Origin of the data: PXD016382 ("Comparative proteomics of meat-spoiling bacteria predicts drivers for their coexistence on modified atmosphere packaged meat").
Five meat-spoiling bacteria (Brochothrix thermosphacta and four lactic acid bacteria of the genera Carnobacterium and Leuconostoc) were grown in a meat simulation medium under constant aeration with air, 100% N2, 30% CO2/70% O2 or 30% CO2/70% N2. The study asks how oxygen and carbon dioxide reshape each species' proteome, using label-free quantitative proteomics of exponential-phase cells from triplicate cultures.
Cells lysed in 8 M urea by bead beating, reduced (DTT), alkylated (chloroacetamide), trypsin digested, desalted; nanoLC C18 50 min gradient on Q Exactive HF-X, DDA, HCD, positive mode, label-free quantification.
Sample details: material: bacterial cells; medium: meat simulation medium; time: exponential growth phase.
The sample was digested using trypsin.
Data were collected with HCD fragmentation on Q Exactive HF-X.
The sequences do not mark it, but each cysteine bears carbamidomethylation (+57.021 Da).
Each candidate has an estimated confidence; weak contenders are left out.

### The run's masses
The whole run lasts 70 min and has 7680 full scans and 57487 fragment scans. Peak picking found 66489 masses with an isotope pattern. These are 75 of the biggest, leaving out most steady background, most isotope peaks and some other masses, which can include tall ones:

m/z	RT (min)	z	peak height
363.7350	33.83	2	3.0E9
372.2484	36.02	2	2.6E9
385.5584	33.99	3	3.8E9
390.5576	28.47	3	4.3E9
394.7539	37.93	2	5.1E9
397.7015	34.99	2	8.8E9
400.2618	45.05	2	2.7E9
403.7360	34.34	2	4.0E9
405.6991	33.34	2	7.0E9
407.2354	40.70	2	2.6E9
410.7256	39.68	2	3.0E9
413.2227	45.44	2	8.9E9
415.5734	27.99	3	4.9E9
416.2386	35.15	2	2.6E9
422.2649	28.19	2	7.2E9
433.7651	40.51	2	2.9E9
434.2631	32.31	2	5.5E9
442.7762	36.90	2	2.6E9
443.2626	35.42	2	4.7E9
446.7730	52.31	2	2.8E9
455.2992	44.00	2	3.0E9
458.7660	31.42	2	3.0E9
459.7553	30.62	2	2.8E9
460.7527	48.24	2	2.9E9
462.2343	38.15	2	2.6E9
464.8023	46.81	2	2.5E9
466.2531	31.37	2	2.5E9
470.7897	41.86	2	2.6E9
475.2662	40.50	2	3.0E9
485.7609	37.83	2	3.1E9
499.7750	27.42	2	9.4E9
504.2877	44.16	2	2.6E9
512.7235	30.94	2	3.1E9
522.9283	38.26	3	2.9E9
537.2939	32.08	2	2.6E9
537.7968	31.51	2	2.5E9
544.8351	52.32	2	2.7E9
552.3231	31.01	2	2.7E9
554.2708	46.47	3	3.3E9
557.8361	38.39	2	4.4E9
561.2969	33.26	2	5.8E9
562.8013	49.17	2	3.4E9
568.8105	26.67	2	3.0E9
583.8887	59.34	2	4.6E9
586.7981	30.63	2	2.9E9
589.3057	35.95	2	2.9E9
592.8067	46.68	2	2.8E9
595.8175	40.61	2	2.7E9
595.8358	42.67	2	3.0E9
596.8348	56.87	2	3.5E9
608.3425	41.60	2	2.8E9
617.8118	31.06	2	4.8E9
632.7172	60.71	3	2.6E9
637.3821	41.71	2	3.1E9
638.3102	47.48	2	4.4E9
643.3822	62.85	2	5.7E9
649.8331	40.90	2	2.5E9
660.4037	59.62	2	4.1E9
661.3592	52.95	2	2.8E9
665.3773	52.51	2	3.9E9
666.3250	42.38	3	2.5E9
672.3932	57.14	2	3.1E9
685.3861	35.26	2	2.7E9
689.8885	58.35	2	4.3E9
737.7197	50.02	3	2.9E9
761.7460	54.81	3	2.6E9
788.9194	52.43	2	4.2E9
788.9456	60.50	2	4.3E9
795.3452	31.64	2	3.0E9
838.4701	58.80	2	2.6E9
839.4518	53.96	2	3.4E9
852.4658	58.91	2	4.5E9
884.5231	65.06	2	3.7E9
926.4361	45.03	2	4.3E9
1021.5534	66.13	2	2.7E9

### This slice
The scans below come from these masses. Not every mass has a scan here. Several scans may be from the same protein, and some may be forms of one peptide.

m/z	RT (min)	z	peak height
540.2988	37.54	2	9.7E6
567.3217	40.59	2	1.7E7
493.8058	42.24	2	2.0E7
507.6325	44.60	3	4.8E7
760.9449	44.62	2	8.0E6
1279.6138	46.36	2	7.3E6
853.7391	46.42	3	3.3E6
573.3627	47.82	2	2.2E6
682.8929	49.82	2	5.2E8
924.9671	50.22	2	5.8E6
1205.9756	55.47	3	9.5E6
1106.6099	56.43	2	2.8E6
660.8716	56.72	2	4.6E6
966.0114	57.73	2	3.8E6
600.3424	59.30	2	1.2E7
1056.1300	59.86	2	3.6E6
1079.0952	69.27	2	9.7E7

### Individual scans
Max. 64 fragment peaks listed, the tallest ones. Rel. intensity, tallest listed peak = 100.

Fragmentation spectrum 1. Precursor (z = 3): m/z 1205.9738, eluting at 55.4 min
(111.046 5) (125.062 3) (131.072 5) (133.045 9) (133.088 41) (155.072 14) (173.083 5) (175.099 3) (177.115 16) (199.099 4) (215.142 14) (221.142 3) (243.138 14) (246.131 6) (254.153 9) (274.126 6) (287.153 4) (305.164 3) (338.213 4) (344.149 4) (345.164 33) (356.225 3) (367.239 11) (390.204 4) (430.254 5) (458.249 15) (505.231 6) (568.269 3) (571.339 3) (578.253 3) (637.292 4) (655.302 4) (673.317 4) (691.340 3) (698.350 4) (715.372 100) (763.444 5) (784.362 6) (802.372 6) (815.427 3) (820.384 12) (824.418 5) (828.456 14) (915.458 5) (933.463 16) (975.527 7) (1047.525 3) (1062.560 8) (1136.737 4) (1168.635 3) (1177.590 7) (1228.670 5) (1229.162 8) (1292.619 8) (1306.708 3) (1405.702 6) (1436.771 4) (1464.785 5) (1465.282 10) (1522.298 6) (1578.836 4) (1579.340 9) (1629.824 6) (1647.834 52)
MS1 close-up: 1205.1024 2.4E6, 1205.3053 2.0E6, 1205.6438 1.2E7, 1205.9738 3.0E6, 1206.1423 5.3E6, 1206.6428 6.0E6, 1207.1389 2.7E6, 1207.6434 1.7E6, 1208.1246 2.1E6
ID: IACIIDGGTTGVGVESTVLDCSGSQPVILRPGGVTK selected as M+2 (possible, 60%)
Protein: Threonylcarbamoyl-AMP synthase (CNY62_06860, A0A1D2LBU3), if the peptide is right
Ions assigned:
(111.046 5)(unassigned) (125.062 3)(unassigned) (131.072 5)(unassigned) (133.045 9)(imm(C(cam))) (133.088 41)(unassigned) (155.072 14)(unassigned) (173.083 5)(unassigned) (175.099 3)(unassigned) (177.115 16)(unassigned) (199.099 4)(unassigned) (215.142 14)(unassigned) (221.142 3)(unassigned) (243.138 14)(unassigned) (246.131 6)(unassigned) (254.153 9)(unassigned) (274.126 6)(unassigned) (287.153 4)(unassigned) (305.164 3)(unassigned) (338.213 4)(unassigned) (344.149 4)(unassigned) (345.164 33)(b3) (356.225 3)(unassigned) (367.239 11)(unassigned) (390.204 4)(unassigned) (430.254 5)(a4) (458.249 15)(b4) (505.231 6)(unassigned) (568.269 3)(unassigned) (571.339 3)(b5) (578.253 3)(unassigned) (637.292 4)(unassigned) (655.302 4)(unassigned) (673.317 4)(unassigned) (691.340 3)(unassigned) (698.350 4)(unassigned) (715.372 100)(unassigned) (763.444 5)(unassigned) (784.362 6)(unassigned) (802.372 6)(unassigned) (815.427 3)(unassigned) (820.384 12)(unassigned) (824.418 5)(unassigned) (828.456 14)(y16++) (915.458 5)(unassigned) (933.463 16)(unassigned) (975.527 7)(unassigned) (1047.525 3)(unassigned) (1062.560 8)(unassigned) (1136.737 4)(y11) (1168.635 3)(unassigned) (1177.590 7)(unassigned) (1228.670 5)(y24++) (1229.162 8)(y24++ isotope) (1292.619 8)(unassigned) (1306.708 3)(y26++) (1405.702 6)(unassigned) (1436.771 4)(unassigned) (1464.785 5)(y30++) (1465.282 10)(y30++ isotope) (1522.298 6)(y31++) (1578.836 4)(y32++) (1579.340 9)(y32++ isotope) (1629.824 6)(unassigned) (1647.834 52)(unassigned)

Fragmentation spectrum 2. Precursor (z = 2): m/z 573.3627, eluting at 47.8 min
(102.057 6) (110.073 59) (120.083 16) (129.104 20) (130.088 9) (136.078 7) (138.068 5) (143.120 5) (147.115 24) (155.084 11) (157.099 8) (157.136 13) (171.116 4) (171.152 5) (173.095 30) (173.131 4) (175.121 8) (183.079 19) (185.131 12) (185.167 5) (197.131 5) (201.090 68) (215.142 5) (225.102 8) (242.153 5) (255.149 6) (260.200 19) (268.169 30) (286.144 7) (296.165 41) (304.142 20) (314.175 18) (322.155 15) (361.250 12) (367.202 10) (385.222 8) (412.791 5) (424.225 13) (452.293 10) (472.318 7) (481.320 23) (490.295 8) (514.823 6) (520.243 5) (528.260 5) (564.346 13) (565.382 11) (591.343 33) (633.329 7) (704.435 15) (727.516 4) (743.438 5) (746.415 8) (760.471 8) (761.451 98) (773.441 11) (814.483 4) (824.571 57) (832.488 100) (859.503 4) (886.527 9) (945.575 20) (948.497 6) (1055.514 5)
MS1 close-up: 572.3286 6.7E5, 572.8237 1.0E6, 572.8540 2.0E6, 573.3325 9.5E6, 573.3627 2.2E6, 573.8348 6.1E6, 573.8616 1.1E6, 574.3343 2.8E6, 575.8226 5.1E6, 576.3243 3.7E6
ID: PSHPVALAILK (confident, 99%)
Protein: Threonylcarbamoyl-AMP synthase (CNY62_06860, A0A1D2LBU3)
Ions assigned:
(102.057 6)(unassigned) (110.073 59)(imm(H)) (120.083 16)(unassigned) (129.104 20)(y1-H2O) (130.088 9)(y1-NH3) (136.078 7)(unassigned) (138.068 5)(unassigned) (143.120 5)(unassigned) (147.115 24)(y1) (155.084 11)(unassigned) (157.099 8)(a2) (157.136 13)(unassigned) (171.116 4)(unassigned) (171.152 5)(unassigned) (173.095 30)(unassigned) (173.131 4)(unassigned) (175.121 8)(unassigned) (183.079 19)(unassigned) (185.131 12)(unassigned) (185.167 5)(unassigned) (197.131 5)(unassigned) (201.090 68)(unassigned) (215.142 5)(unassigned) (225.102 8)(unassigned) (242.153 5)(unassigned) (255.149 6)(unassigned) (260.200 19)(y2) (268.169 30)(internal PVA) (286.144 7)(unassigned) (296.165 41)(unassigned) (304.142 20)(b3-H2O) (314.175 18)(unassigned) (322.155 15)(b3) (361.250 12)(unassigned) (367.202 10)(unassigned) (385.222 8)(unassigned) (412.791 5)(y8++) (424.225 13)(unassigned) (452.293 10)(internal PVALA) (472.318 7)(unassigned) (481.320 23)(y9++) (490.295 8)(unassigned) (514.823 6)(unassigned) (520.243 5)(unassigned) (528.260 5)(unassigned) (564.346 13)(unassigned) (565.382 11)(internal PVALAI) (591.343 33)(unassigned) (633.329 7)(unassigned) (704.435 15)(unassigned) (727.516 4)(y7) (743.438 5)(unassigned) (746.415 8)(unassigned) (760.471 8)(unassigned) (761.451 98)(unassigned) (773.441 11)(b8) (814.483 4)(unassigned) (824.571 57)(y8) (832.488 100)(unassigned) (859.503 4)(unassigned) (886.527 9)(b9) (945.575 20)(unassigned) (948.497 6)(unassigned) (1055.514 5)(unassigned)

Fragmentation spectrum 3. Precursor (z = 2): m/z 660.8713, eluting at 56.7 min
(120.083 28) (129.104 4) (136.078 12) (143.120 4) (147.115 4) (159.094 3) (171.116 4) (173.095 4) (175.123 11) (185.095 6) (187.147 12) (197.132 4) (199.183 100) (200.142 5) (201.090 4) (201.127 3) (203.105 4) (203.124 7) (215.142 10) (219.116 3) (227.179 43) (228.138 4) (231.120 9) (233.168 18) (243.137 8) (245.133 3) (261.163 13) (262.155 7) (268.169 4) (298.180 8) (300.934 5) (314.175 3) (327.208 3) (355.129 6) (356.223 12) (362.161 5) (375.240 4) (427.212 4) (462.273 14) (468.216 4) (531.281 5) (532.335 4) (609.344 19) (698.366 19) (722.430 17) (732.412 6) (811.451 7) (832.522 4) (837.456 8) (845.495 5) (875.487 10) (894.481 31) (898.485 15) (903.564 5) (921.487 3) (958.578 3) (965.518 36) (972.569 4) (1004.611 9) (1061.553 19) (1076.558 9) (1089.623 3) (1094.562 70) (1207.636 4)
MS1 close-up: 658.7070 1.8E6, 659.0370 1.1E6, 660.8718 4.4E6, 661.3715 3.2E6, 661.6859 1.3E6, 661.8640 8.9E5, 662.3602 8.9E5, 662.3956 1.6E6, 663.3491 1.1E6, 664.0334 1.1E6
ID: LIEAGDLFSISR (confident, 99%)
Protein: Replication-associated recombination protein A (rarA, A0A2X0QDE6)
Ions assigned:
(120.083 28)(imm(F)) (129.104 4)(unassigned) (136.078 12)(unassigned) (143.120 4)(unassigned) (147.115 4)(unassigned) (159.094 3)(unassigned) (171.116 4)(unassigned) (173.095 4)(internal EA-CO) (175.123 11)(y1) (185.095 6)(unassigned) (187.147 12)(unassigned) (197.132 4)(unassigned) (199.183 100)(a2) (200.142 5)(unassigned) (201.090 4)(internal EA) (201.127 3)(internal SI) (203.105 4)(unassigned) (203.124 7)(unassigned) (215.142 10)(internal IE-CO) (219.116 3)(unassigned) (227.179 43)(b2) (228.138 4)(unassigned) (231.120 9)(unassigned) (233.168 18)(internal LF-CO) (243.137 8)(internal IE) (245.133 3)(unassigned) (261.163 13)(internal LF) (262.155 7)(y2) (268.169 4)(unassigned) (298.180 8)(unassigned) (300.934 5)(unassigned) (314.175 3)(internal IEA) (327.208 3)(unassigned) (355.129 6)(unassigned) (356.223 12)(b3) (362.161 5)(unassigned) (375.240 4)(y3) (427.212 4)(unassigned) (462.273 14)(y4) (468.216 4)(unassigned) (531.281 5)(unassigned) (532.335 4)(unassigned) (609.344 19)(y5) (698.366 19)(unassigned) (722.430 17)(y6) (732.412 6)(unassigned) (811.451 7)(unassigned) (832.522 4)(unassigned) (837.456 8)(y7) (845.495 5)(unassigned) (875.487 10)(unassigned) (894.481 31)(y8) (898.485 15)(unassigned) (903.564 5)(unassigned) (921.487 3)(unassigned) (958.578 3)(unassigned) (965.518 36)(y9) (972.569 4)(unassigned) (1004.611 9)(unassigned) (1061.553 19)(unassigned) (1076.558 9)(y10-H2O) (1089.623 3)(unassigned) (1094.562 70)(y10) (1207.636 4)(unassigned)

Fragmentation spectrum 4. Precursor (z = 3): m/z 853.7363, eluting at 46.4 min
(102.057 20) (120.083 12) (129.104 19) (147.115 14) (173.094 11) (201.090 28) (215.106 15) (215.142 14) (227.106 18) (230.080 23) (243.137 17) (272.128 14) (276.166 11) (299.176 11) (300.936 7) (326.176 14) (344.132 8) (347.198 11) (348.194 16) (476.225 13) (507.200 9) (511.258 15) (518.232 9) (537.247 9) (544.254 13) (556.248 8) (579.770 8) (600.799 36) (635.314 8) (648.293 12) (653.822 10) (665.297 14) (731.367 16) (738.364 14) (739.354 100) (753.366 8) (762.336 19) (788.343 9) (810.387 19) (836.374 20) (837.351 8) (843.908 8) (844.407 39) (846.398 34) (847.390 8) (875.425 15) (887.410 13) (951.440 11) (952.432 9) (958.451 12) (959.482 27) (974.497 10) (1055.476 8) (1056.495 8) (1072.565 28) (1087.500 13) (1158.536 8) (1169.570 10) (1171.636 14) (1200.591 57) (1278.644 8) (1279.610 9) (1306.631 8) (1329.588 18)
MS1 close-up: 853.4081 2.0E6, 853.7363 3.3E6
ID: LEEATDEVAEAAEPEVINGGEEKE selected as M+1 (confident, 99%)
Protein: Large ribosomal subunit protein bL25 (ctc, A0A1D2L6R4)
Ions assigned:
(102.057 20)(imm(E)) (120.083 12)(unassigned) (129.104 19)(unassigned) (147.115 14)(unassigned) (173.094 11)(unassigned) (201.090 28)(unassigned) (215.106 15)(unassigned) (215.142 14)(a2) (227.106 18)(unassigned) (230.080 23)(unassigned) (243.137 17)(b2) (272.128 14)(internal AEA) (276.166 11)(unassigned) (299.176 11)(unassigned) (300.936 7)(unassigned) (326.176 14)(internal PEV) (344.132 8)(unassigned) (347.198 11)(unassigned) (348.194 16)(unassigned) (476.225 13)(unassigned) (507.200 9)(unassigned) (511.258 15)(unassigned) (518.232 9)(unassigned) (537.247 9)(unassigned) (544.254 13)(unassigned) (556.248 8)(unassigned) (579.770 8)(unassigned) (600.799 36)(y11++) (635.314 8)(unassigned) (648.293 12)(y6) (653.822 10)(unassigned) (665.297 14)(unassigned) (731.367 16)(unassigned) (738.364 14)(unassigned) (739.354 100)(unassigned) (753.366 8)(unassigned) (762.336 19)(y7) (788.343 9)(b7) (810.387 19)(unassigned) (836.374 20)(unassigned) (837.351 8)(unassigned) (843.908 8)(unassigned) (844.407 39)(unassigned) (846.398 34)(unassigned) (847.390 8)(unassigned) (875.425 15)(y8) (887.410 13)(b8) (951.440 11)(unassigned) (952.432 9)(unassigned) (958.451 12)(b9) (959.482 27)(unassigned) (974.497 10)(y9) (1055.476 8)(unassigned) (1056.495 8)(unassigned) (1072.565 28)(unassigned) (1087.500 13)(b10) (1158.536 8)(b11) (1169.570 10)(unassigned) (1171.636 14)(unassigned) (1200.591 57)(y11) (1278.644 8)(unassigned) (1279.610 9)(precursor++) (1306.631 8)(unassigned) (1329.588 18)(unassigned)

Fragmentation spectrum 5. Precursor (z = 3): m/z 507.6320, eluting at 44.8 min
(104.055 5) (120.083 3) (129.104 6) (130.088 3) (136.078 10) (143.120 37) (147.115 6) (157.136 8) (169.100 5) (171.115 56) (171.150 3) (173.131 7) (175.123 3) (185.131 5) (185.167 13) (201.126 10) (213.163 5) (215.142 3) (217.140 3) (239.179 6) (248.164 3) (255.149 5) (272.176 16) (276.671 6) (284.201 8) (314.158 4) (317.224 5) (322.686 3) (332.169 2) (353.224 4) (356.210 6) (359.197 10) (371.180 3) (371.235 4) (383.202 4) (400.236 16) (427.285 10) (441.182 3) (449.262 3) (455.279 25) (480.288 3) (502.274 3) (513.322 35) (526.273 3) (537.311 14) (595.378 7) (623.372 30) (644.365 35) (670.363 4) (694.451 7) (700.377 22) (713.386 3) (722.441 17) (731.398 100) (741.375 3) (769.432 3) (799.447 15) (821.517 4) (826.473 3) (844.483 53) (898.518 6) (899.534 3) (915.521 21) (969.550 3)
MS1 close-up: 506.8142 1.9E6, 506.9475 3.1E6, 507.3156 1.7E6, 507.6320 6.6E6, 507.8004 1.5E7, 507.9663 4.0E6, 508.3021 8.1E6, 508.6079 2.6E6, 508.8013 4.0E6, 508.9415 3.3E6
ID: RAGAVPAVVYGYGIK (confident, 99%)
Protein: Large ribosomal subunit protein bL25 (ctc, A0A1D2L6R4)
Ions assigned:
(104.055 5)(unassigned) (120.083 3)(unassigned) (129.104 6)(y1-H2O) (130.088 3)(y1-NH3) (136.078 10)(imm(Y)) (143.120 37)(unassigned) (147.115 6)(y1) (157.136 8)(unassigned) (169.100 5)(unassigned) (171.115 56)(unassigned) (171.150 3)(unassigned) (173.131 7)(unassigned) (175.123 3)(unassigned) (185.131 5)(unassigned) (185.167 13)(unassigned) (201.126 10)(unassigned) (213.163 5)(unassigned) (215.142 3)(unassigned) (217.140 3)(unassigned) (239.179 6)(unassigned) (248.164 3)(unassigned) (255.149 5)(unassigned) (272.176 16)(unassigned) (276.671 6)(b6++) (284.201 8)(unassigned) (314.158 4)(unassigned) (317.224 5)(y3) (322.686 3)(unassigned) (332.169 2)(unassigned) (353.224 4)(unassigned) (356.210 6)(b4) (359.197 10)(unassigned) (371.180 3)(unassigned) (371.235 4)(unassigned) (383.202 4)(unassigned) (400.236 16)(unassigned) (427.285 10)(a5) (441.182 3)(internal YGYG) (449.262 3)(unassigned) (455.279 25)(b5) (480.288 3)(y4) (502.274 3)(unassigned) (513.322 35)(unassigned) (526.273 3)(unassigned) (537.311 14)(y5) (595.378 7)(a7) (623.372 30)(b7) (644.365 35)(unassigned) (670.363 4)(unassigned) (694.451 7)(a8) (700.377 22)(y6) (713.386 3)(unassigned) (722.441 17)(b8) (731.398 100)(unassigned) (741.375 3)(unassigned) (769.432 3)(unassigned) (799.447 15)(y7) (821.517 4)(b9) (826.473 3)(unassigned) (844.483 53)(unassigned) (898.518 6)(y8) (899.534 3)(unassigned) (915.521 21)(unassigned) (969.550 3)(y9)
Likely interfering peptide: VALSMIQPR/2 at m/z 507.80, with b2 171.12, y1 175.12, y2 272.18, b3 284.20, b4 371.24, y3 400.24, b5 502.27, y4 513.32, y5 644.37, y6 731.40, y7 844.48, y8 915.52

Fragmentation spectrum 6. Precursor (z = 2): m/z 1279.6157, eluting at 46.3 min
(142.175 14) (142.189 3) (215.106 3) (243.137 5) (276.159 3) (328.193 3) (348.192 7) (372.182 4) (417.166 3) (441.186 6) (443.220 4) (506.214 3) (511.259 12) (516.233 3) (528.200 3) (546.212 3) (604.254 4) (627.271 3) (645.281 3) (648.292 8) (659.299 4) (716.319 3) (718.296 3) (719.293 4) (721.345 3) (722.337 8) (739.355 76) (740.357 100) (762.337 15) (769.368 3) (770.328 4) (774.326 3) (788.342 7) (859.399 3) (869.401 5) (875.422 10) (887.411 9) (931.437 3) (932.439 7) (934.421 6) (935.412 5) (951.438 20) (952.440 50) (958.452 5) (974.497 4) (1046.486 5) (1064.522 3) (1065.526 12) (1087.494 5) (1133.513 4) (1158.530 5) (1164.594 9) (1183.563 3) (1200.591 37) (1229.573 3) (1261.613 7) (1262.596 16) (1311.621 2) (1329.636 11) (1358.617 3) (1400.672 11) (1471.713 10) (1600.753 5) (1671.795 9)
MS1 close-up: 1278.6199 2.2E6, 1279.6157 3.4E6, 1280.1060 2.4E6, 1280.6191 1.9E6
ID: LEEATDEVAEAAEPEVINGGEEKE (probable, 90%)
Protein: Large ribosomal subunit protein bL25 (ctc, A0A1D2L6R4)
Ions assigned:
(142.175 14)(unassigned) (142.189 3)(unassigned) (215.106 3)(unassigned) (243.137 5)(b2) (276.159 3)(y2) (328.193 3)(unassigned) (348.192 7)(unassigned) (372.182 4)(b3) (417.166 3)(internal EATD) (441.186 6)(unassigned) (443.220 4)(b4) (506.214 3)(unassigned) (511.259 12)(unassigned) (516.233 3)(y4-H2O) (528.200 3)(unassigned) (546.212 3)(unassigned) (604.254 4)(unassigned) (627.271 3)(unassigned) (645.281 3)(unassigned) (648.292 8)(y6) (659.299 4)(b6) (716.319 3)(unassigned) (718.296 3)(unassigned) (719.293 4)(unassigned) (721.345 3)(unassigned) (722.337 8)(unassigned) (739.355 76)(unassigned) (740.357 100)(unassigned) (762.337 15)(y7) (769.368 3)(unassigned) (770.328 4)(b7-H2O) (774.326 3)(unassigned) (788.342 7)(b7) (859.399 3)(unassigned) (869.401 5)(b8-H2O) (875.422 10)(y8) (887.411 9)(b8) (931.437 3)(unassigned) (932.439 7)(unassigned) (934.421 6)(unassigned) (935.412 5)(unassigned) (951.438 20)(unassigned) (952.440 50)(unassigned) (958.452 5)(b9) (974.497 4)(y9) (1046.486 5)(unassigned) (1064.522 3)(unassigned) (1065.526 12)(unassigned) (1087.494 5)(b10) (1133.513 4)(unassigned) (1158.530 5)(b11) (1164.594 9)(unassigned) (1183.563 3)(y11-NH3) (1200.591 37)(y11) (1229.573 3)(b12) (1261.613 7)(unassigned) (1262.596 16)(unassigned) (1311.621 2)(y12-H2O) (1329.636 11)(y12) (1358.617 3)(b13) (1400.672 11)(y13) (1471.713 10)(y14) (1600.753 5)(y15) (1671.795 9)(y16)

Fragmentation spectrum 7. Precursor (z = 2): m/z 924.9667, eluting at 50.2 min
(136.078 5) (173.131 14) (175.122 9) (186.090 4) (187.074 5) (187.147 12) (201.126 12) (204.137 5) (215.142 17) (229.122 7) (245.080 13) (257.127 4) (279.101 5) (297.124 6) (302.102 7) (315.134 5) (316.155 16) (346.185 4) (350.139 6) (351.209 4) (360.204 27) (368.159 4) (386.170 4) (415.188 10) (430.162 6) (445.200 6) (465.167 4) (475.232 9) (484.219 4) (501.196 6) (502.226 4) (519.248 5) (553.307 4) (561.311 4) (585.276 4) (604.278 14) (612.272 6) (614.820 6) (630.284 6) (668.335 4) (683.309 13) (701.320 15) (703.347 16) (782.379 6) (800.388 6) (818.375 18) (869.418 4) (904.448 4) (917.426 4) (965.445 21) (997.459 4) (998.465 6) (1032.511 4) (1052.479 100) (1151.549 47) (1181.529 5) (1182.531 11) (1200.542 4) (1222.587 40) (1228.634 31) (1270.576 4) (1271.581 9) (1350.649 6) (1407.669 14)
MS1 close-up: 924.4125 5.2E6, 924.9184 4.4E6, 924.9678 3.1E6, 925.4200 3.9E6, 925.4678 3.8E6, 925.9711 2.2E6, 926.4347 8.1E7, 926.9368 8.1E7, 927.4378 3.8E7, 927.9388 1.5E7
ID: TLMSSTPVQDDISLADR (probable, 90%)
Protein: Dicarboxylate/amino acid:cation symporter (CNY62_04585, A0A1D2LYH1)
Ions assigned:
(136.078 5)(unassigned) (173.131 14)(unassigned) (175.122 9)(y1) (186.090 4)(unassigned) (187.074 5)(unassigned) (187.147 12)(a2) (201.126 12)(unassigned) (204.137 5)(unassigned) (215.142 17)(b2) (229.122 7)(unassigned) (245.080 13)(unassigned) (257.127 4)(unassigned) (279.101 5)(unassigned) (297.124 6)(unassigned) (302.102 7)(unassigned) (315.134 5)(unassigned) (316.155 16)(unassigned) (346.185 4)(b3) (350.139 6)(unassigned) (351.209 4)(unassigned) (360.204 27)(unassigned) (368.159 4)(unassigned) (386.170 4)(unassigned) (415.188 10)(unassigned) (430.162 6)(unassigned) (445.200 6)(unassigned) (465.167 4)(unassigned) (475.232 9)(unassigned) (484.219 4)(unassigned) (501.196 6)(unassigned) (502.226 4)(unassigned) (519.248 5)(unassigned) (553.307 4)(unassigned) (561.311 4)(y5) (585.276 4)(unassigned) (604.278 14)(unassigned) (612.272 6)(unassigned) (614.820 6)(y11++) (630.284 6)(unassigned) (668.335 4)(unassigned) (683.309 13)(unassigned) (701.320 15)(unassigned) (703.347 16)(unassigned) (782.379 6)(unassigned) (800.388 6)(unassigned) (818.375 18)(unassigned) (869.418 4)(unassigned) (904.448 4)(y8) (917.426 4)(unassigned) (965.445 21)(unassigned) (997.459 4)(unassigned) (998.465 6)(unassigned) (1032.511 4)(y9) (1052.479 100)(unassigned) (1151.549 47)(unassigned) (1181.529 5)(unassigned) (1182.531 11)(unassigned) (1200.542 4)(unassigned) (1222.587 40)(unassigned) (1228.634 31)(y11) (1270.576 4)(unassigned) (1271.581 9)(unassigned) (1350.649 6)(unassigned) (1407.669 14)(unassigned)

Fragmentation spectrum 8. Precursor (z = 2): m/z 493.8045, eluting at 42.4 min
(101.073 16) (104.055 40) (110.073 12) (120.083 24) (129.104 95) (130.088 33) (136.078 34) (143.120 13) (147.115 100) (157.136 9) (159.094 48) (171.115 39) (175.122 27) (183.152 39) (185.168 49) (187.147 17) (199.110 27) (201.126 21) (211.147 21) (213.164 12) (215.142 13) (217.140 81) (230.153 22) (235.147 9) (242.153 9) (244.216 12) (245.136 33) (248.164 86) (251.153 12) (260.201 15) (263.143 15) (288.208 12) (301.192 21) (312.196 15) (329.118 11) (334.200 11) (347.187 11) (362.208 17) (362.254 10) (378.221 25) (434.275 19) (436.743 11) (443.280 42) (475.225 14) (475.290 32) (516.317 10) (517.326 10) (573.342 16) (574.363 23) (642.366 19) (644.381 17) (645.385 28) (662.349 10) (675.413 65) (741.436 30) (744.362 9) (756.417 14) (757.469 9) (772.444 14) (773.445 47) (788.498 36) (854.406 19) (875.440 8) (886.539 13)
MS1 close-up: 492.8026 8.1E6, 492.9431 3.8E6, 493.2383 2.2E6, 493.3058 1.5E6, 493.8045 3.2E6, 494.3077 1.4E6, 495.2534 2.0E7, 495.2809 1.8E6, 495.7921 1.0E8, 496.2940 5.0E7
ID: TPLTVLNTK (confident, 99%)
Protein: histidine kinase (CNY62_12230, A0A1D2LWD1)
Ions assigned:
(101.073 16)(unassigned) (104.055 40)(unassigned) (110.073 12)(unassigned) (120.083 24)(unassigned) (129.104 95)(y1-H2O) (130.088 33)(y1-NH3) (136.078 34)(unassigned) (143.120 13)(unassigned) (147.115 100)(y1) (157.136 9)(unassigned) (159.094 48)(unassigned) (171.115 39)(a2) (175.122 27)(unassigned) (183.152 39)(unassigned) (185.168 49)(unassigned) (187.147 17)(unassigned) (199.110 27)(b2) (201.126 21)(unassigned) (211.147 21)(unassigned) (213.164 12)(unassigned) (215.142 13)(unassigned) (217.140 81)(unassigned) (230.153 22)(y2-H2O) (235.147 9)(unassigned) (242.153 9)(unassigned) (244.216 12)(unassigned) (245.136 33)(unassigned) (248.164 86)(y2) (251.153 12)(unassigned) (260.201 15)(unassigned) (263.143 15)(unassigned) (288.208 12)(unassigned) (301.192 21)(unassigned) (312.196 15)(b3) (329.118 11)(unassigned) (334.200 11)(unassigned) (347.187 11)(unassigned) (362.208 17)(y3) (362.254 10)(unassigned) (378.221 25)(unassigned) (434.275 19)(y8-H2O++) (436.743 11)(unassigned) (443.280 42)(y8++) (475.225 14)(unassigned) (475.290 32)(y4) (516.317 10)(unassigned) (517.326 10)(unassigned) (573.342 16)(unassigned) (574.363 23)(y5) (642.366 19)(unassigned) (644.381 17)(unassigned) (645.385 28)(unassigned) (662.349 10)(unassigned) (675.413 65)(y6) (741.436 30)(unassigned) (744.362 9)(unassigned) (756.417 14)(unassigned) (757.469 9)(unassigned) (772.444 14)(unassigned) (773.445 47)(unassigned) (788.498 36)(y7) (854.406 19)(unassigned) (875.440 8)(unassigned) (886.539 13)(unassigned)

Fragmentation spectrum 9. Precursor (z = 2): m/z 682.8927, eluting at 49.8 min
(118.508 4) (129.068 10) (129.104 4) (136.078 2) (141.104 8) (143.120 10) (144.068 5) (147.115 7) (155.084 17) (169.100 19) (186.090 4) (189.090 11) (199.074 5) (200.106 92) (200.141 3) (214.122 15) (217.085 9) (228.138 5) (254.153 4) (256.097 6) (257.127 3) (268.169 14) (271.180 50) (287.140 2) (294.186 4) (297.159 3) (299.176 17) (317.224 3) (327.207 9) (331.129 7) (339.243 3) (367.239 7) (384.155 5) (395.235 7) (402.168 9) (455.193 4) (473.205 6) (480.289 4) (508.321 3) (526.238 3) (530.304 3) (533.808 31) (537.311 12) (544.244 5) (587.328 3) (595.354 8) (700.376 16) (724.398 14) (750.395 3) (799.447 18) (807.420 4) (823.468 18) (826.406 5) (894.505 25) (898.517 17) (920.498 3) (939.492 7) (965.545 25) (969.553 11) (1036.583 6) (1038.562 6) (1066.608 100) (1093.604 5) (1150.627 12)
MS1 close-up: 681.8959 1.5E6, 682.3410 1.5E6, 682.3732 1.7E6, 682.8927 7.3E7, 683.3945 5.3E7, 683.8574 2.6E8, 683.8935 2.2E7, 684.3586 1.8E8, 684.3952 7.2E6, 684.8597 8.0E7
Against scan 5, the neutral mass is about 156.10 Da lighter. Shared peaks include that scan's y1, y3, y4, y5, y6, y7, y8 and y9. Shifted by that mass: scan 5's b4 to 200.11 (b3 here), b5 to 299.18 (b4 here).
ID: AGAVPAVVYGYGIK (confident, 99%)
Protein: Large ribosomal subunit protein bL25 (ctc, A0A1D2L6R4)
Ions assigned:
(118.508 4)(unassigned) (129.068 10)(b2) (129.104 4)(y1-H2O) (136.078 2)(imm(Y)) (141.104 8)(internal PA-CO) (143.120 10)(unassigned) (144.068 5)(unassigned) (147.115 7)(y1) (155.084 17)(unassigned) (169.100 19)(internal PA) (186.090 4)(unassigned) (189.090 11)(unassigned) (199.074 5)(unassigned) (200.106 92)(b3) (200.141 3)(unassigned) (214.122 15)(unassigned) (217.085 9)(unassigned) (228.138 5)(internal GAV) (254.153 4)(unassigned) (256.097 6)(unassigned) (257.127 3)(unassigned) (268.169 14)(internal AVP) (271.180 50)(a4) (287.140 2)(unassigned) (294.186 4)(unassigned) (297.159 3)(unassigned) (299.176 17)(b4) (317.224 3)(y3) (327.207 9)(unassigned) (331.129 7)(unassigned) (339.243 3)(unassigned) (367.239 7)(internal VPAV) (384.155 5)(unassigned) (395.235 7)(unassigned) (402.168 9)(unassigned) (455.193 4)(unassigned) (473.205 6)(unassigned) (480.289 4)(y4) (508.321 3)(unassigned) (526.238 3)(unassigned) (530.304 3)(internal PAVVY) (533.808 31)(y10++) (537.311 12)(y5) (544.244 5)(unassigned) (587.328 3)(internal PAVVYG) (595.354 8)(unassigned) (700.376 16)(y6) (724.398 14)(unassigned) (750.395 3)(unassigned) (799.447 18)(y7) (807.420 4)(unassigned) (823.468 18)(unassigned) (826.406 5)(unassigned) (894.505 25)(unassigned) (898.517 17)(y8) (920.498 3)(unassigned) (939.492 7)(unassigned) (965.545 25)(unassigned) (969.553 11)(y9) (1036.583 6)(unassigned) (1038.562 6)(unassigned) (1066.608 100)(y10) (1093.604 5)(unassigned) (1150.627 12)(unassigned)
Likely interfering peptide: DTGGAAAVESLTFK/2 at m/z 683.85, with b2 217.09, y2 294.19, b4 331.13, y3 395.24, b5 402.17, b6 473.21, y4 508.32, b7 544.24, y5 595.35, y6 724.40, y7 823.47, y8 894.51, y9 965.55, y10 1036.58, y11 1093.60, y12 1150.63

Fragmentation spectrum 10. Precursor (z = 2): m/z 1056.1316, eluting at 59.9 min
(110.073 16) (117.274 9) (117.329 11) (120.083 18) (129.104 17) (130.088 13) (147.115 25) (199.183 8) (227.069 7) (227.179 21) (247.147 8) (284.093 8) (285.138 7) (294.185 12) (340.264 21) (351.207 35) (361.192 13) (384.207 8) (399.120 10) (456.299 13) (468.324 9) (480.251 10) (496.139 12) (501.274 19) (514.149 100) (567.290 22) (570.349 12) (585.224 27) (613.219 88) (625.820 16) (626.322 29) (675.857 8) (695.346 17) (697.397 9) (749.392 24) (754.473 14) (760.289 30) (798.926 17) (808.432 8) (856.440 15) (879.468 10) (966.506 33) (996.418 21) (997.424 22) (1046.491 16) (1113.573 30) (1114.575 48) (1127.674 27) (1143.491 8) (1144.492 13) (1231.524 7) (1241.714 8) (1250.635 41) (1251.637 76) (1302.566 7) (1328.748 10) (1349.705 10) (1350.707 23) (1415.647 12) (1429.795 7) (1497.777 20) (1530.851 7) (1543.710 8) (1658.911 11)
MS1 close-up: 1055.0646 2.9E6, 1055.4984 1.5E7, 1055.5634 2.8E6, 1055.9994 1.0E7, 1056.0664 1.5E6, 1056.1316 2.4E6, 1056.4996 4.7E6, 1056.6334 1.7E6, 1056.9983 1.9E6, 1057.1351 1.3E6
ID: IILIGATTSNPYIAINPAIR (probable, 90%)
Protein: Replication-associated recombination protein A (rarA, A0A2X0QDE6)
Ions assigned:
(110.073 16)(unassigned) (117.274 9)(unassigned) (117.329 11)(unassigned) (120.083 18)(unassigned) (129.104 17)(unassigned) (130.088 13)(unassigned) (147.115 25)(unassigned) (199.183 8)(a2) (227.069 7)(unassigned) (227.179 21)(b2) (247.147 8)(unassigned) (284.093 8)(unassigned) (285.138 7)(unassigned) (294.185 12)(unassigned) (340.264 21)(b3) (351.207 35)(unassigned) (361.192 13)(unassigned) (384.207 8)(unassigned) (399.120 10)(unassigned) (456.299 13)(y4) (468.324 9)(unassigned) (480.251 10)(unassigned) (496.139 12)(unassigned) (501.274 19)(unassigned) (514.149 100)(unassigned) (567.290 22)(unassigned) (570.349 12)(y5) (585.224 27)(unassigned) (613.219 88)(unassigned) (625.820 16)(unassigned) (626.322 29)(unassigned) (675.857 8)(unassigned) (695.346 17)(unassigned) (697.397 9)(unassigned) (749.392 24)(unassigned) (754.473 14)(y7) (760.289 30)(unassigned) (798.926 17)(unassigned) (808.432 8)(unassigned) (856.440 15)(unassigned) (879.468 10)(unassigned) (966.506 33)(unassigned) (996.418 21)(unassigned) (997.424 22)(unassigned) (1046.491 16)(unassigned) (1113.573 30)(unassigned) (1114.575 48)(unassigned) (1127.674 27)(y10) (1143.491 8)(unassigned) (1144.492 13)(unassigned) (1231.524 7)(unassigned) (1241.714 8)(y11) (1250.635 41)(unassigned) (1251.637 76)(unassigned) (1302.566 7)(unassigned) (1328.748 10)(y12) (1349.705 10)(unassigned) (1350.707 23)(unassigned) (1415.647 12)(unassigned) (1429.795 7)(y13) (1497.777 20)(unassigned) (1530.851 7)(y14) (1543.710 8)(unassigned) (1658.911 11)(y16)

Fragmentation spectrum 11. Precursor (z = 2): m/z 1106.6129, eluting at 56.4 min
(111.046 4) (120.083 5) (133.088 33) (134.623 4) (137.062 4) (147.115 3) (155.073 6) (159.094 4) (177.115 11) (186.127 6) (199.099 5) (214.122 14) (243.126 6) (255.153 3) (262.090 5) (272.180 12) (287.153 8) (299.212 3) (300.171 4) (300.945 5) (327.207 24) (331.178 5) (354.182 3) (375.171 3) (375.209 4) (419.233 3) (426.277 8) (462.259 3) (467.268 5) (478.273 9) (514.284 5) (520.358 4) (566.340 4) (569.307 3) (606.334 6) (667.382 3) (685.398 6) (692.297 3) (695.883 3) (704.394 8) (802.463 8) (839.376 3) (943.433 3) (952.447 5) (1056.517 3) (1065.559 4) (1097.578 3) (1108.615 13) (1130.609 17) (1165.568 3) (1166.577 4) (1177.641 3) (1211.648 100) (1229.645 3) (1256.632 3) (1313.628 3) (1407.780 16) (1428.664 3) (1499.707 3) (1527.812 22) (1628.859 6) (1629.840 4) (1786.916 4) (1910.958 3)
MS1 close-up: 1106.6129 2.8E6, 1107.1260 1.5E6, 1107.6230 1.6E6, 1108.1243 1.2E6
ID: NVLVSATPSNVPESLEIDISK (confident, 99%)
Protein: Large ribosomal subunit protein bL25 (ctc, A0A1D2L6R4)
Ions assigned:
(111.046 4)(unassigned) (120.083 5)(unassigned) (133.088 33)(unassigned) (134.623 4)(unassigned) (137.062 4)(unassigned) (147.115 3)(y1) (155.073 6)(unassigned) (159.094 4)(unassigned) (177.115 11)(unassigned) (186.127 6)(a2) (199.099 5)(unassigned) (214.122 14)(b2) (243.126 6)(unassigned) (255.153 3)(unassigned) (262.090 5)(unassigned) (272.180 12)(unassigned) (287.153 8)(unassigned) (299.212 3)(a3) (300.171 4)(unassigned) (300.945 5)(unassigned) (327.207 24)(b3) (331.178 5)(unassigned) (354.182 3)(unassigned) (375.171 3)(unassigned) (375.209 4)(unassigned) (419.233 3)(unassigned) (426.277 8)(b4) (462.259 3)(y4) (467.268 5)(unassigned) (478.273 9)(unassigned) (514.284 5)(unassigned) (520.358 4)(unassigned) (566.340 4)(b6-H2O) (569.307 3)(unassigned) (606.334 6)(y11-H2O++) (667.382 3)(b7-H2O) (685.398 6)(b7) (692.297 3)(unassigned) (695.883 3)(unassigned) (704.394 8)(y6) (802.463 8)(unassigned) (839.376 3)(unassigned) (943.433 3)(unassigned) (952.447 5)(unassigned) (1056.517 3)(unassigned) (1065.559 4)(unassigned) (1097.578 3)(unassigned) (1108.615 13)(unassigned) (1130.609 17)(y10) (1165.568 3)(unassigned) (1166.577 4)(unassigned) (1177.641 3)(unassigned) (1211.648 100)(unassigned) (1229.645 3)(unassigned) (1256.632 3)(unassigned) (1313.628 3)(unassigned) (1407.780 16)(unassigned) (1428.664 3)(unassigned) (1499.707 3)(unassigned) (1527.812 22)(y14) (1628.859 6)(y15) (1629.840 4)(unassigned) (1786.916 4)(unassigned) (1910.958 3)(unassigned)

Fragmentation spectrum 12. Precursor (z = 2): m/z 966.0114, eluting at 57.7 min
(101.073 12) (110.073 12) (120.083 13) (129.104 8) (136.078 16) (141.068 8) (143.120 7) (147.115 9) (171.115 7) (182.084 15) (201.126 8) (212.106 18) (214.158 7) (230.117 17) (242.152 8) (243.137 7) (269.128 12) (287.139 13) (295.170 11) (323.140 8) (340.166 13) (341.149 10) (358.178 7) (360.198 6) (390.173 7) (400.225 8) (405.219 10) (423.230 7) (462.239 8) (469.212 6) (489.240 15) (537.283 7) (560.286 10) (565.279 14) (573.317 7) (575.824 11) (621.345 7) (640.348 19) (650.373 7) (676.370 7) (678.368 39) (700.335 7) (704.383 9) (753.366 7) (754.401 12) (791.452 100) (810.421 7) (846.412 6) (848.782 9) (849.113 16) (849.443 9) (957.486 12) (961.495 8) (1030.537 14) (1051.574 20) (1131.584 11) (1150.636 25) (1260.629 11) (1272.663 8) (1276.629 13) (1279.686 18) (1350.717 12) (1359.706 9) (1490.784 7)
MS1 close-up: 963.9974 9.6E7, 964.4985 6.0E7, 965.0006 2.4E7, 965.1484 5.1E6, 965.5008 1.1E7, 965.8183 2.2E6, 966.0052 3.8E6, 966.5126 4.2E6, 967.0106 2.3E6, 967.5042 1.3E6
ID: AVADAHLLPYVEAGTQLY (confident, 99%)
Protein: Alanine dehydrogenase (ald, A0A1D2KR64)
Ions assigned:
(101.073 12)(imm(Q)) (110.073 12)(imm(H)) (120.083 13)(unassigned) (129.104 8)(unassigned) (136.078 16)(imm(Y)) (141.068 8)(unassigned) (143.120 7)(a2) (147.115 9)(unassigned) (171.115 7)(b2) (182.084 15)(y1) (201.126 8)(unassigned) (212.106 18)(internal TQ-H2O) (214.158 7)(a3) (230.117 17)(internal TQ) (242.152 8)(b3) (243.137 7)(unassigned) (269.128 12)(internal GTQ-H2O) (287.139 13)(internal GTQ) (295.170 11)(y2) (323.140 8)(unassigned) (340.166 13)(unassigned) (341.149 10)(unassigned) (358.178 7)(internal AGTQ) (360.198 6)(internal PYV) (390.173 7)(unassigned) (400.225 8)(internal GTQL) (405.219 10)(y3-H2O) (423.230 7)(y3) (462.239 8)(unassigned) (469.212 6)(unassigned) (489.240 15)(internal PYVE) (537.283 7)(a6) (560.286 10)(unassigned) (565.279 14)(b6) (573.317 7)(unassigned) (575.824 11)(b11++) (621.345 7)(unassigned) (640.348 19)(b12++) (650.373 7)(a7) (676.370 7)(unassigned) (678.368 39)(b7) (700.335 7)(unassigned) (704.383 9)(b14++) (753.366 7)(unassigned) (754.401 12)(unassigned) (791.452 100)(b8) (810.421 7)(b16-NH3++) (846.412 6)(unassigned) (848.782 9)(unassigned) (849.113 16)(unassigned) (849.443 9)(unassigned) (957.486 12)(unassigned) (961.495 8)(unassigned) (1030.537 14)(unassigned) (1051.574 20)(b10) (1131.584 11)(unassigned) (1150.636 25)(b11) (1260.629 11)(unassigned) (1272.663 8)(unassigned) (1276.629 13)(unassigned) (1279.686 18)(b12) (1350.717 12)(b13) (1359.706 9)(unassigned) (1490.784 7)(b15-H2O)

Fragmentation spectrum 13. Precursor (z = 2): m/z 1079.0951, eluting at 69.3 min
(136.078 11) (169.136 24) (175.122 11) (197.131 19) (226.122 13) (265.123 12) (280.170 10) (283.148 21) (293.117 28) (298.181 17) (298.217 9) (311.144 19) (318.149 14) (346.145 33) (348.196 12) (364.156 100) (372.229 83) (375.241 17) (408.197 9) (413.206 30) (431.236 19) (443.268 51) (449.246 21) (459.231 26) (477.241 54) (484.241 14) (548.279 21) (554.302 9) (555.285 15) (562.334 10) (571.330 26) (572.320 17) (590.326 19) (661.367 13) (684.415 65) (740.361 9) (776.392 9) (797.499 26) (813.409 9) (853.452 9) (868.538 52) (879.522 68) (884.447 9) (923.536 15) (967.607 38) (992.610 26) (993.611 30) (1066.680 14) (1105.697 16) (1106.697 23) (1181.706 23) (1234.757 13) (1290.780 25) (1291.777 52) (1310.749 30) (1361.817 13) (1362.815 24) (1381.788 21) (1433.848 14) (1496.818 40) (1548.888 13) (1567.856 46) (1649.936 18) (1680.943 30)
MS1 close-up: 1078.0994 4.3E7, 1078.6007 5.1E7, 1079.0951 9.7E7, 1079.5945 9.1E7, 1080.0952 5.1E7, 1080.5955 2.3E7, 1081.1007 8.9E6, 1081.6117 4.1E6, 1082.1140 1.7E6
ID: EYAILADAEDVVAILQAPQK (confident, 99%)
Protein: Large ribosomal subunit protein bL25 (ctc, A0A1D2L6R4)
Ions assigned:
(136.078 11)(imm(Y)) (169.136 24)(unassigned) (175.122 11)(unassigned) (197.131 19)(unassigned) (226.122 13)(internal PQ) (265.123 12)(a2) (280.170 10)(unassigned) (283.148 21)(unassigned) (293.117 28)(b2) (298.181 17)(unassigned) (298.217 9)(internal AIL) (311.144 19)(unassigned) (318.149 14)(unassigned) (346.145 33)(b3-H2O) (348.196 12)(internal YAI) (364.156 100)(b3) (372.229 83)(y3) (375.241 17)(unassigned) (408.197 9)(unassigned) (413.206 30)(unassigned) (431.236 19)(unassigned) (443.268 51)(y4) (449.246 21)(a4) (459.231 26)(b4-H2O) (477.241 54)(b4) (484.241 14)(unassigned) (548.279 21)(unassigned) (554.302 9)(y5-NH3) (555.285 15)(unassigned) (562.334 10)(a5) (571.330 26)(y5) (572.320 17)(b5-H2O) (590.326 19)(b5) (661.367 13)(b6) (684.415 65)(y6) (740.361 9)(unassigned) (776.392 9)(b7) (797.499 26)(y7) (813.409 9)(unassigned) (853.452 9)(unassigned) (868.538 52)(y8) (879.522 68)(unassigned) (884.447 9)(unassigned) (923.536 15)(unassigned) (967.607 38)(y9) (992.610 26)(unassigned) (993.611 30)(unassigned) (1066.680 14)(y10) (1105.697 16)(unassigned) (1106.697 23)(unassigned) (1181.706 23)(y11) (1234.757 13)(unassigned) (1290.780 25)(unassigned) (1291.777 52)(unassigned) (1310.749 30)(y12) (1361.817 13)(unassigned) (1362.815 24)(unassigned) (1381.788 21)(y13) (1433.848 14)(unassigned) (1496.818 40)(y14) (1548.888 13)(unassigned) (1567.856 46)(y15) (1649.936 18)(unassigned) (1680.943 30)(y16)

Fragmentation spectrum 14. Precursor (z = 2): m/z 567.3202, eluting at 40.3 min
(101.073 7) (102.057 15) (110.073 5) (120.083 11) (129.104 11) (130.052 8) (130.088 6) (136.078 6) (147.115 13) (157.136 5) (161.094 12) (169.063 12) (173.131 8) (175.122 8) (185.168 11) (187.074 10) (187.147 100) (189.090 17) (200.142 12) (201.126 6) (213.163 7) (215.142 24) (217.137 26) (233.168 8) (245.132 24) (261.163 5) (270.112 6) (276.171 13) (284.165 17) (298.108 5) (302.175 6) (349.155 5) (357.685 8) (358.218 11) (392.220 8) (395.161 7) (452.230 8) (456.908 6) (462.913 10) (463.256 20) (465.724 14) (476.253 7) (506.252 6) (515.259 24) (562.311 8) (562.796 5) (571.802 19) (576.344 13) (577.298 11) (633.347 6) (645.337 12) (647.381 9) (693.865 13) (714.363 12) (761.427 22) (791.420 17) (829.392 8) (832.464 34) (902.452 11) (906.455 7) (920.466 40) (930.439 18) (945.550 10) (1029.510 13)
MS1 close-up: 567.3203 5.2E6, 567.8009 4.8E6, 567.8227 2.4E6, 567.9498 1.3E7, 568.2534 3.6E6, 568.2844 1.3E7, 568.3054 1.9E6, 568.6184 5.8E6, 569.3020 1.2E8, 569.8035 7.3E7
ID: TSIANAIAGSTK (confident, 99%)
Protein: Replication-associated recombination protein A (rarA, A0A2X0QDE6)
Ions assigned:
(101.073 7)(unassigned) (102.057 15)(unassigned) (110.073 5)(unassigned) (120.083 11)(unassigned) (129.104 11)(y1-H2O) (130.052 8)(unassigned) (130.088 6)(y1-NH3) (136.078 6)(unassigned) (147.115 13)(y1) (157.136 5)(unassigned) (161.094 12)(a2) (169.063 12)(unassigned) (173.131 8)(unassigned) (175.122 8)(unassigned) (185.168 11)(unassigned) (187.074 10)(unassigned) (187.147 100)(unassigned) (189.090 17)(b2) (200.142 12)(unassigned) (201.126 6)(unassigned) (213.163 7)(unassigned) (215.142 24)(unassigned) (217.137 26)(unassigned) (233.168 8)(unassigned) (245.132 24)(unassigned) (261.163 5)(unassigned) (270.112 6)(unassigned) (276.171 13)(unassigned) (284.165 17)(b3-H2O) (298.108 5)(unassigned) (302.175 6)(b3) (349.155 5)(unassigned) (357.685 8)(unassigned) (358.218 11)(unassigned) (392.220 8)(y4) (395.161 7)(unassigned) (452.230 8)(unassigned) (456.908 6)(unassigned) (462.913 10)(unassigned) (463.256 20)(y5) (465.724 14)(unassigned) (476.253 7)(unassigned) (506.252 6)(unassigned) (515.259 24)(unassigned) (562.311 8)(unassigned) (562.796 5)(unassigned) (571.802 19)(unassigned) (576.344 13)(y6) (577.298 11)(unassigned) (633.347 6)(unassigned) (645.337 12)(unassigned) (647.381 9)(y7) (693.865 13)(unassigned) (714.363 12)(unassigned) (761.427 22)(y8) (791.420 17)(unassigned) (829.392 8)(unassigned) (832.464 34)(y9) (902.452 11)(unassigned) (906.455 7)(unassigned) (920.466 40)(unassigned) (930.439 18)(unassigned) (945.550 10)(y10) (1029.510 13)(unassigned)
Likely interfering peptide: EGEPFIVTDHTAETR/3 at m/z 567.95, with y1 175.12, b2 187.07, y2 276.17, y4 476.25, y5 577.30, y6 714.36, y7 829.39, y8 930.44, y9 1029.51

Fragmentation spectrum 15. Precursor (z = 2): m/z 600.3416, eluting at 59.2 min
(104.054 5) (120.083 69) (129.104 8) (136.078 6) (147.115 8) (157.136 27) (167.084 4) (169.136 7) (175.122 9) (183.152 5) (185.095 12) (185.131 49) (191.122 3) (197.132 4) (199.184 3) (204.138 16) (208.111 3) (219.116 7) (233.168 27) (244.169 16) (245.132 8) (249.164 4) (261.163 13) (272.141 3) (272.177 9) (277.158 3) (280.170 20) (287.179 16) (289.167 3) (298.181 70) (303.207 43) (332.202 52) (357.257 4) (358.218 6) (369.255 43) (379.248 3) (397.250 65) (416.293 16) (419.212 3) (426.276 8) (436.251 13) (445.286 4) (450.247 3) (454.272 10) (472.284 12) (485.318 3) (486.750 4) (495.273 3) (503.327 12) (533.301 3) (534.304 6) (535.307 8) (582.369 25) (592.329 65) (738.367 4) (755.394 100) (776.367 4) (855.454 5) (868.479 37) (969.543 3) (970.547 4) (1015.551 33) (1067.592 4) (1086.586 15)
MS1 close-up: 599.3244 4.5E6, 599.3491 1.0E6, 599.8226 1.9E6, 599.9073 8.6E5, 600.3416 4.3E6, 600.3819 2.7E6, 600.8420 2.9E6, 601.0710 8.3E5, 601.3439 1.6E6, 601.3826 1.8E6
ID: IAFLYGVFNR (confident, 99%)
Protein: Dicarboxylate/amino acid:cation symporter (CNY62_04585, A0A1D2LYH1)
Ions assigned:
(104.054 5)(unassigned) (120.083 69)(imm(F)) (129.104 8)(unassigned) (136.078 6)(imm(Y)) (147.115 8)(unassigned) (157.136 27)(a2) (167.084 4)(unassigned) (169.136 7)(unassigned) (175.122 9)(y1) (183.152 5)(unassigned) (185.095 12)(unassigned) (185.131 49)(b2) (191.122 3)(internal AF-CO) (197.132 4)(unassigned) (199.184 3)(unassigned) (204.138 16)(unassigned) (208.111 3)(unassigned) (219.116 7)(internal AF) (233.168 27)(internal FL-CO) (244.169 16)(unassigned) (245.132 8)(unassigned) (249.164 4)(internal LY-CO) (261.163 13)(internal FL) (272.141 3)(y2-NH3) (272.177 9)(unassigned) (277.158 3)(internal LY) (280.170 20)(unassigned) (287.179 16)(unassigned) (289.167 3)(y2) (298.181 70)(unassigned) (303.207 43)(unassigned) (332.202 52)(b3) (357.257 4)(unassigned) (358.218 6)(unassigned) (369.255 43)(unassigned) (379.248 3)(unassigned) (397.250 65)(unassigned) (416.293 16)(unassigned) (419.212 3)(y3-NH3) (426.276 8)(unassigned) (436.251 13)(unassigned) (445.286 4)(b4) (450.247 3)(unassigned) (454.272 10)(unassigned) (472.284 12)(unassigned) (485.318 3)(unassigned) (486.750 4)(unassigned) (495.273 3)(unassigned) (503.327 12)(unassigned) (533.301 3)(unassigned) (534.304 6)(unassigned) (535.307 8)(y4) (582.369 25)(unassigned) (592.329 65)(y5) (738.367 4)(y6-NH3) (755.394 100)(y6) (776.367 4)(unassigned) (855.454 5)(unassigned) (868.479 37)(y7) (969.543 3)(unassigned) (970.547 4)(unassigned) (1015.551 33)(y8) (1067.592 4)(unassigned) (1086.586 15)(y9)

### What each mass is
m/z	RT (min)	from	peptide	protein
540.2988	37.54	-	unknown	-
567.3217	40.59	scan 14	TSIANAIAGSTK	rarA
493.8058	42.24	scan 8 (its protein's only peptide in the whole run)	TPLTVLNTK	histidine kinase (A0A1D2LWD1) (rests on one peptide)
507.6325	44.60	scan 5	RAGAVPAVVYGYGIK	ctc
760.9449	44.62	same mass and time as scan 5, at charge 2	RAGAVPAVVYGYGIK	ctc
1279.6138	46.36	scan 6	LEEATDEVAEAAEPEVINGGEEKE	ctc
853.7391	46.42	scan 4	LEEATDEVAEAAEPEVINGGEEKE selected as M+1	ctc
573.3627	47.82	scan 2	PSHPVALAILK	Threonylcarbamoyl-AMP synthase (A0A1D2LBU3)
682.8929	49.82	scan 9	AGAVPAVVYGYGIK	ctc
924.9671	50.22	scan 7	TLMSSTPVQDDISLADR	Dicarboxylate/amino acid:cation symporter (A0A1D2LYH1)
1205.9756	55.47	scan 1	IACIIDGGTTGVGVESTVLDCSGSQPVILRPGGVTK selected as M+2 (uncertain)	Threonylcarbamoyl-AMP synthase (A0A1D2LBU3), if the peptide is right
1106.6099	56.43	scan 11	NVLVSATPSNVPESLEIDISK	ctc
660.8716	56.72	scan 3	LIEAGDLFSISR	rarA
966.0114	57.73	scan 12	AVADAHLLPYVEAGTQLY	ald
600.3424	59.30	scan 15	IAFLYGVFNR	Dicarboxylate/amino acid:cation symporter (A0A1D2LYH1)
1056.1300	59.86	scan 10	IILIGATTSNPYIAINPAIR	rarA
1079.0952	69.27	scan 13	EYAILADAEDVVAILQAPQK	ctc

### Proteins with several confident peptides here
- Scans 3, 10 and 14: 3 peptides of Replication-associated recombination protein A (rarA, A0A2X0QDE6). These scans cover residues 55-66, 122-141 and 268-279 of its 430 residues.
- Scans 4, 5, 6, 9, 11 and 13: 5 peptides of Large ribosomal subunit protein bL25 (ctc, A0A1D2L6R4). These scans cover residues 23-37, 125-145 and 162-205 of its 205 residues.
- Scans 7 and 15: 2 peptides of Dicarboxylate/amino acid:cation symporter (CNY62_04585, A0A1D2LYH1). These scans cover residues 113-129 and 313-322 of its 417 residues.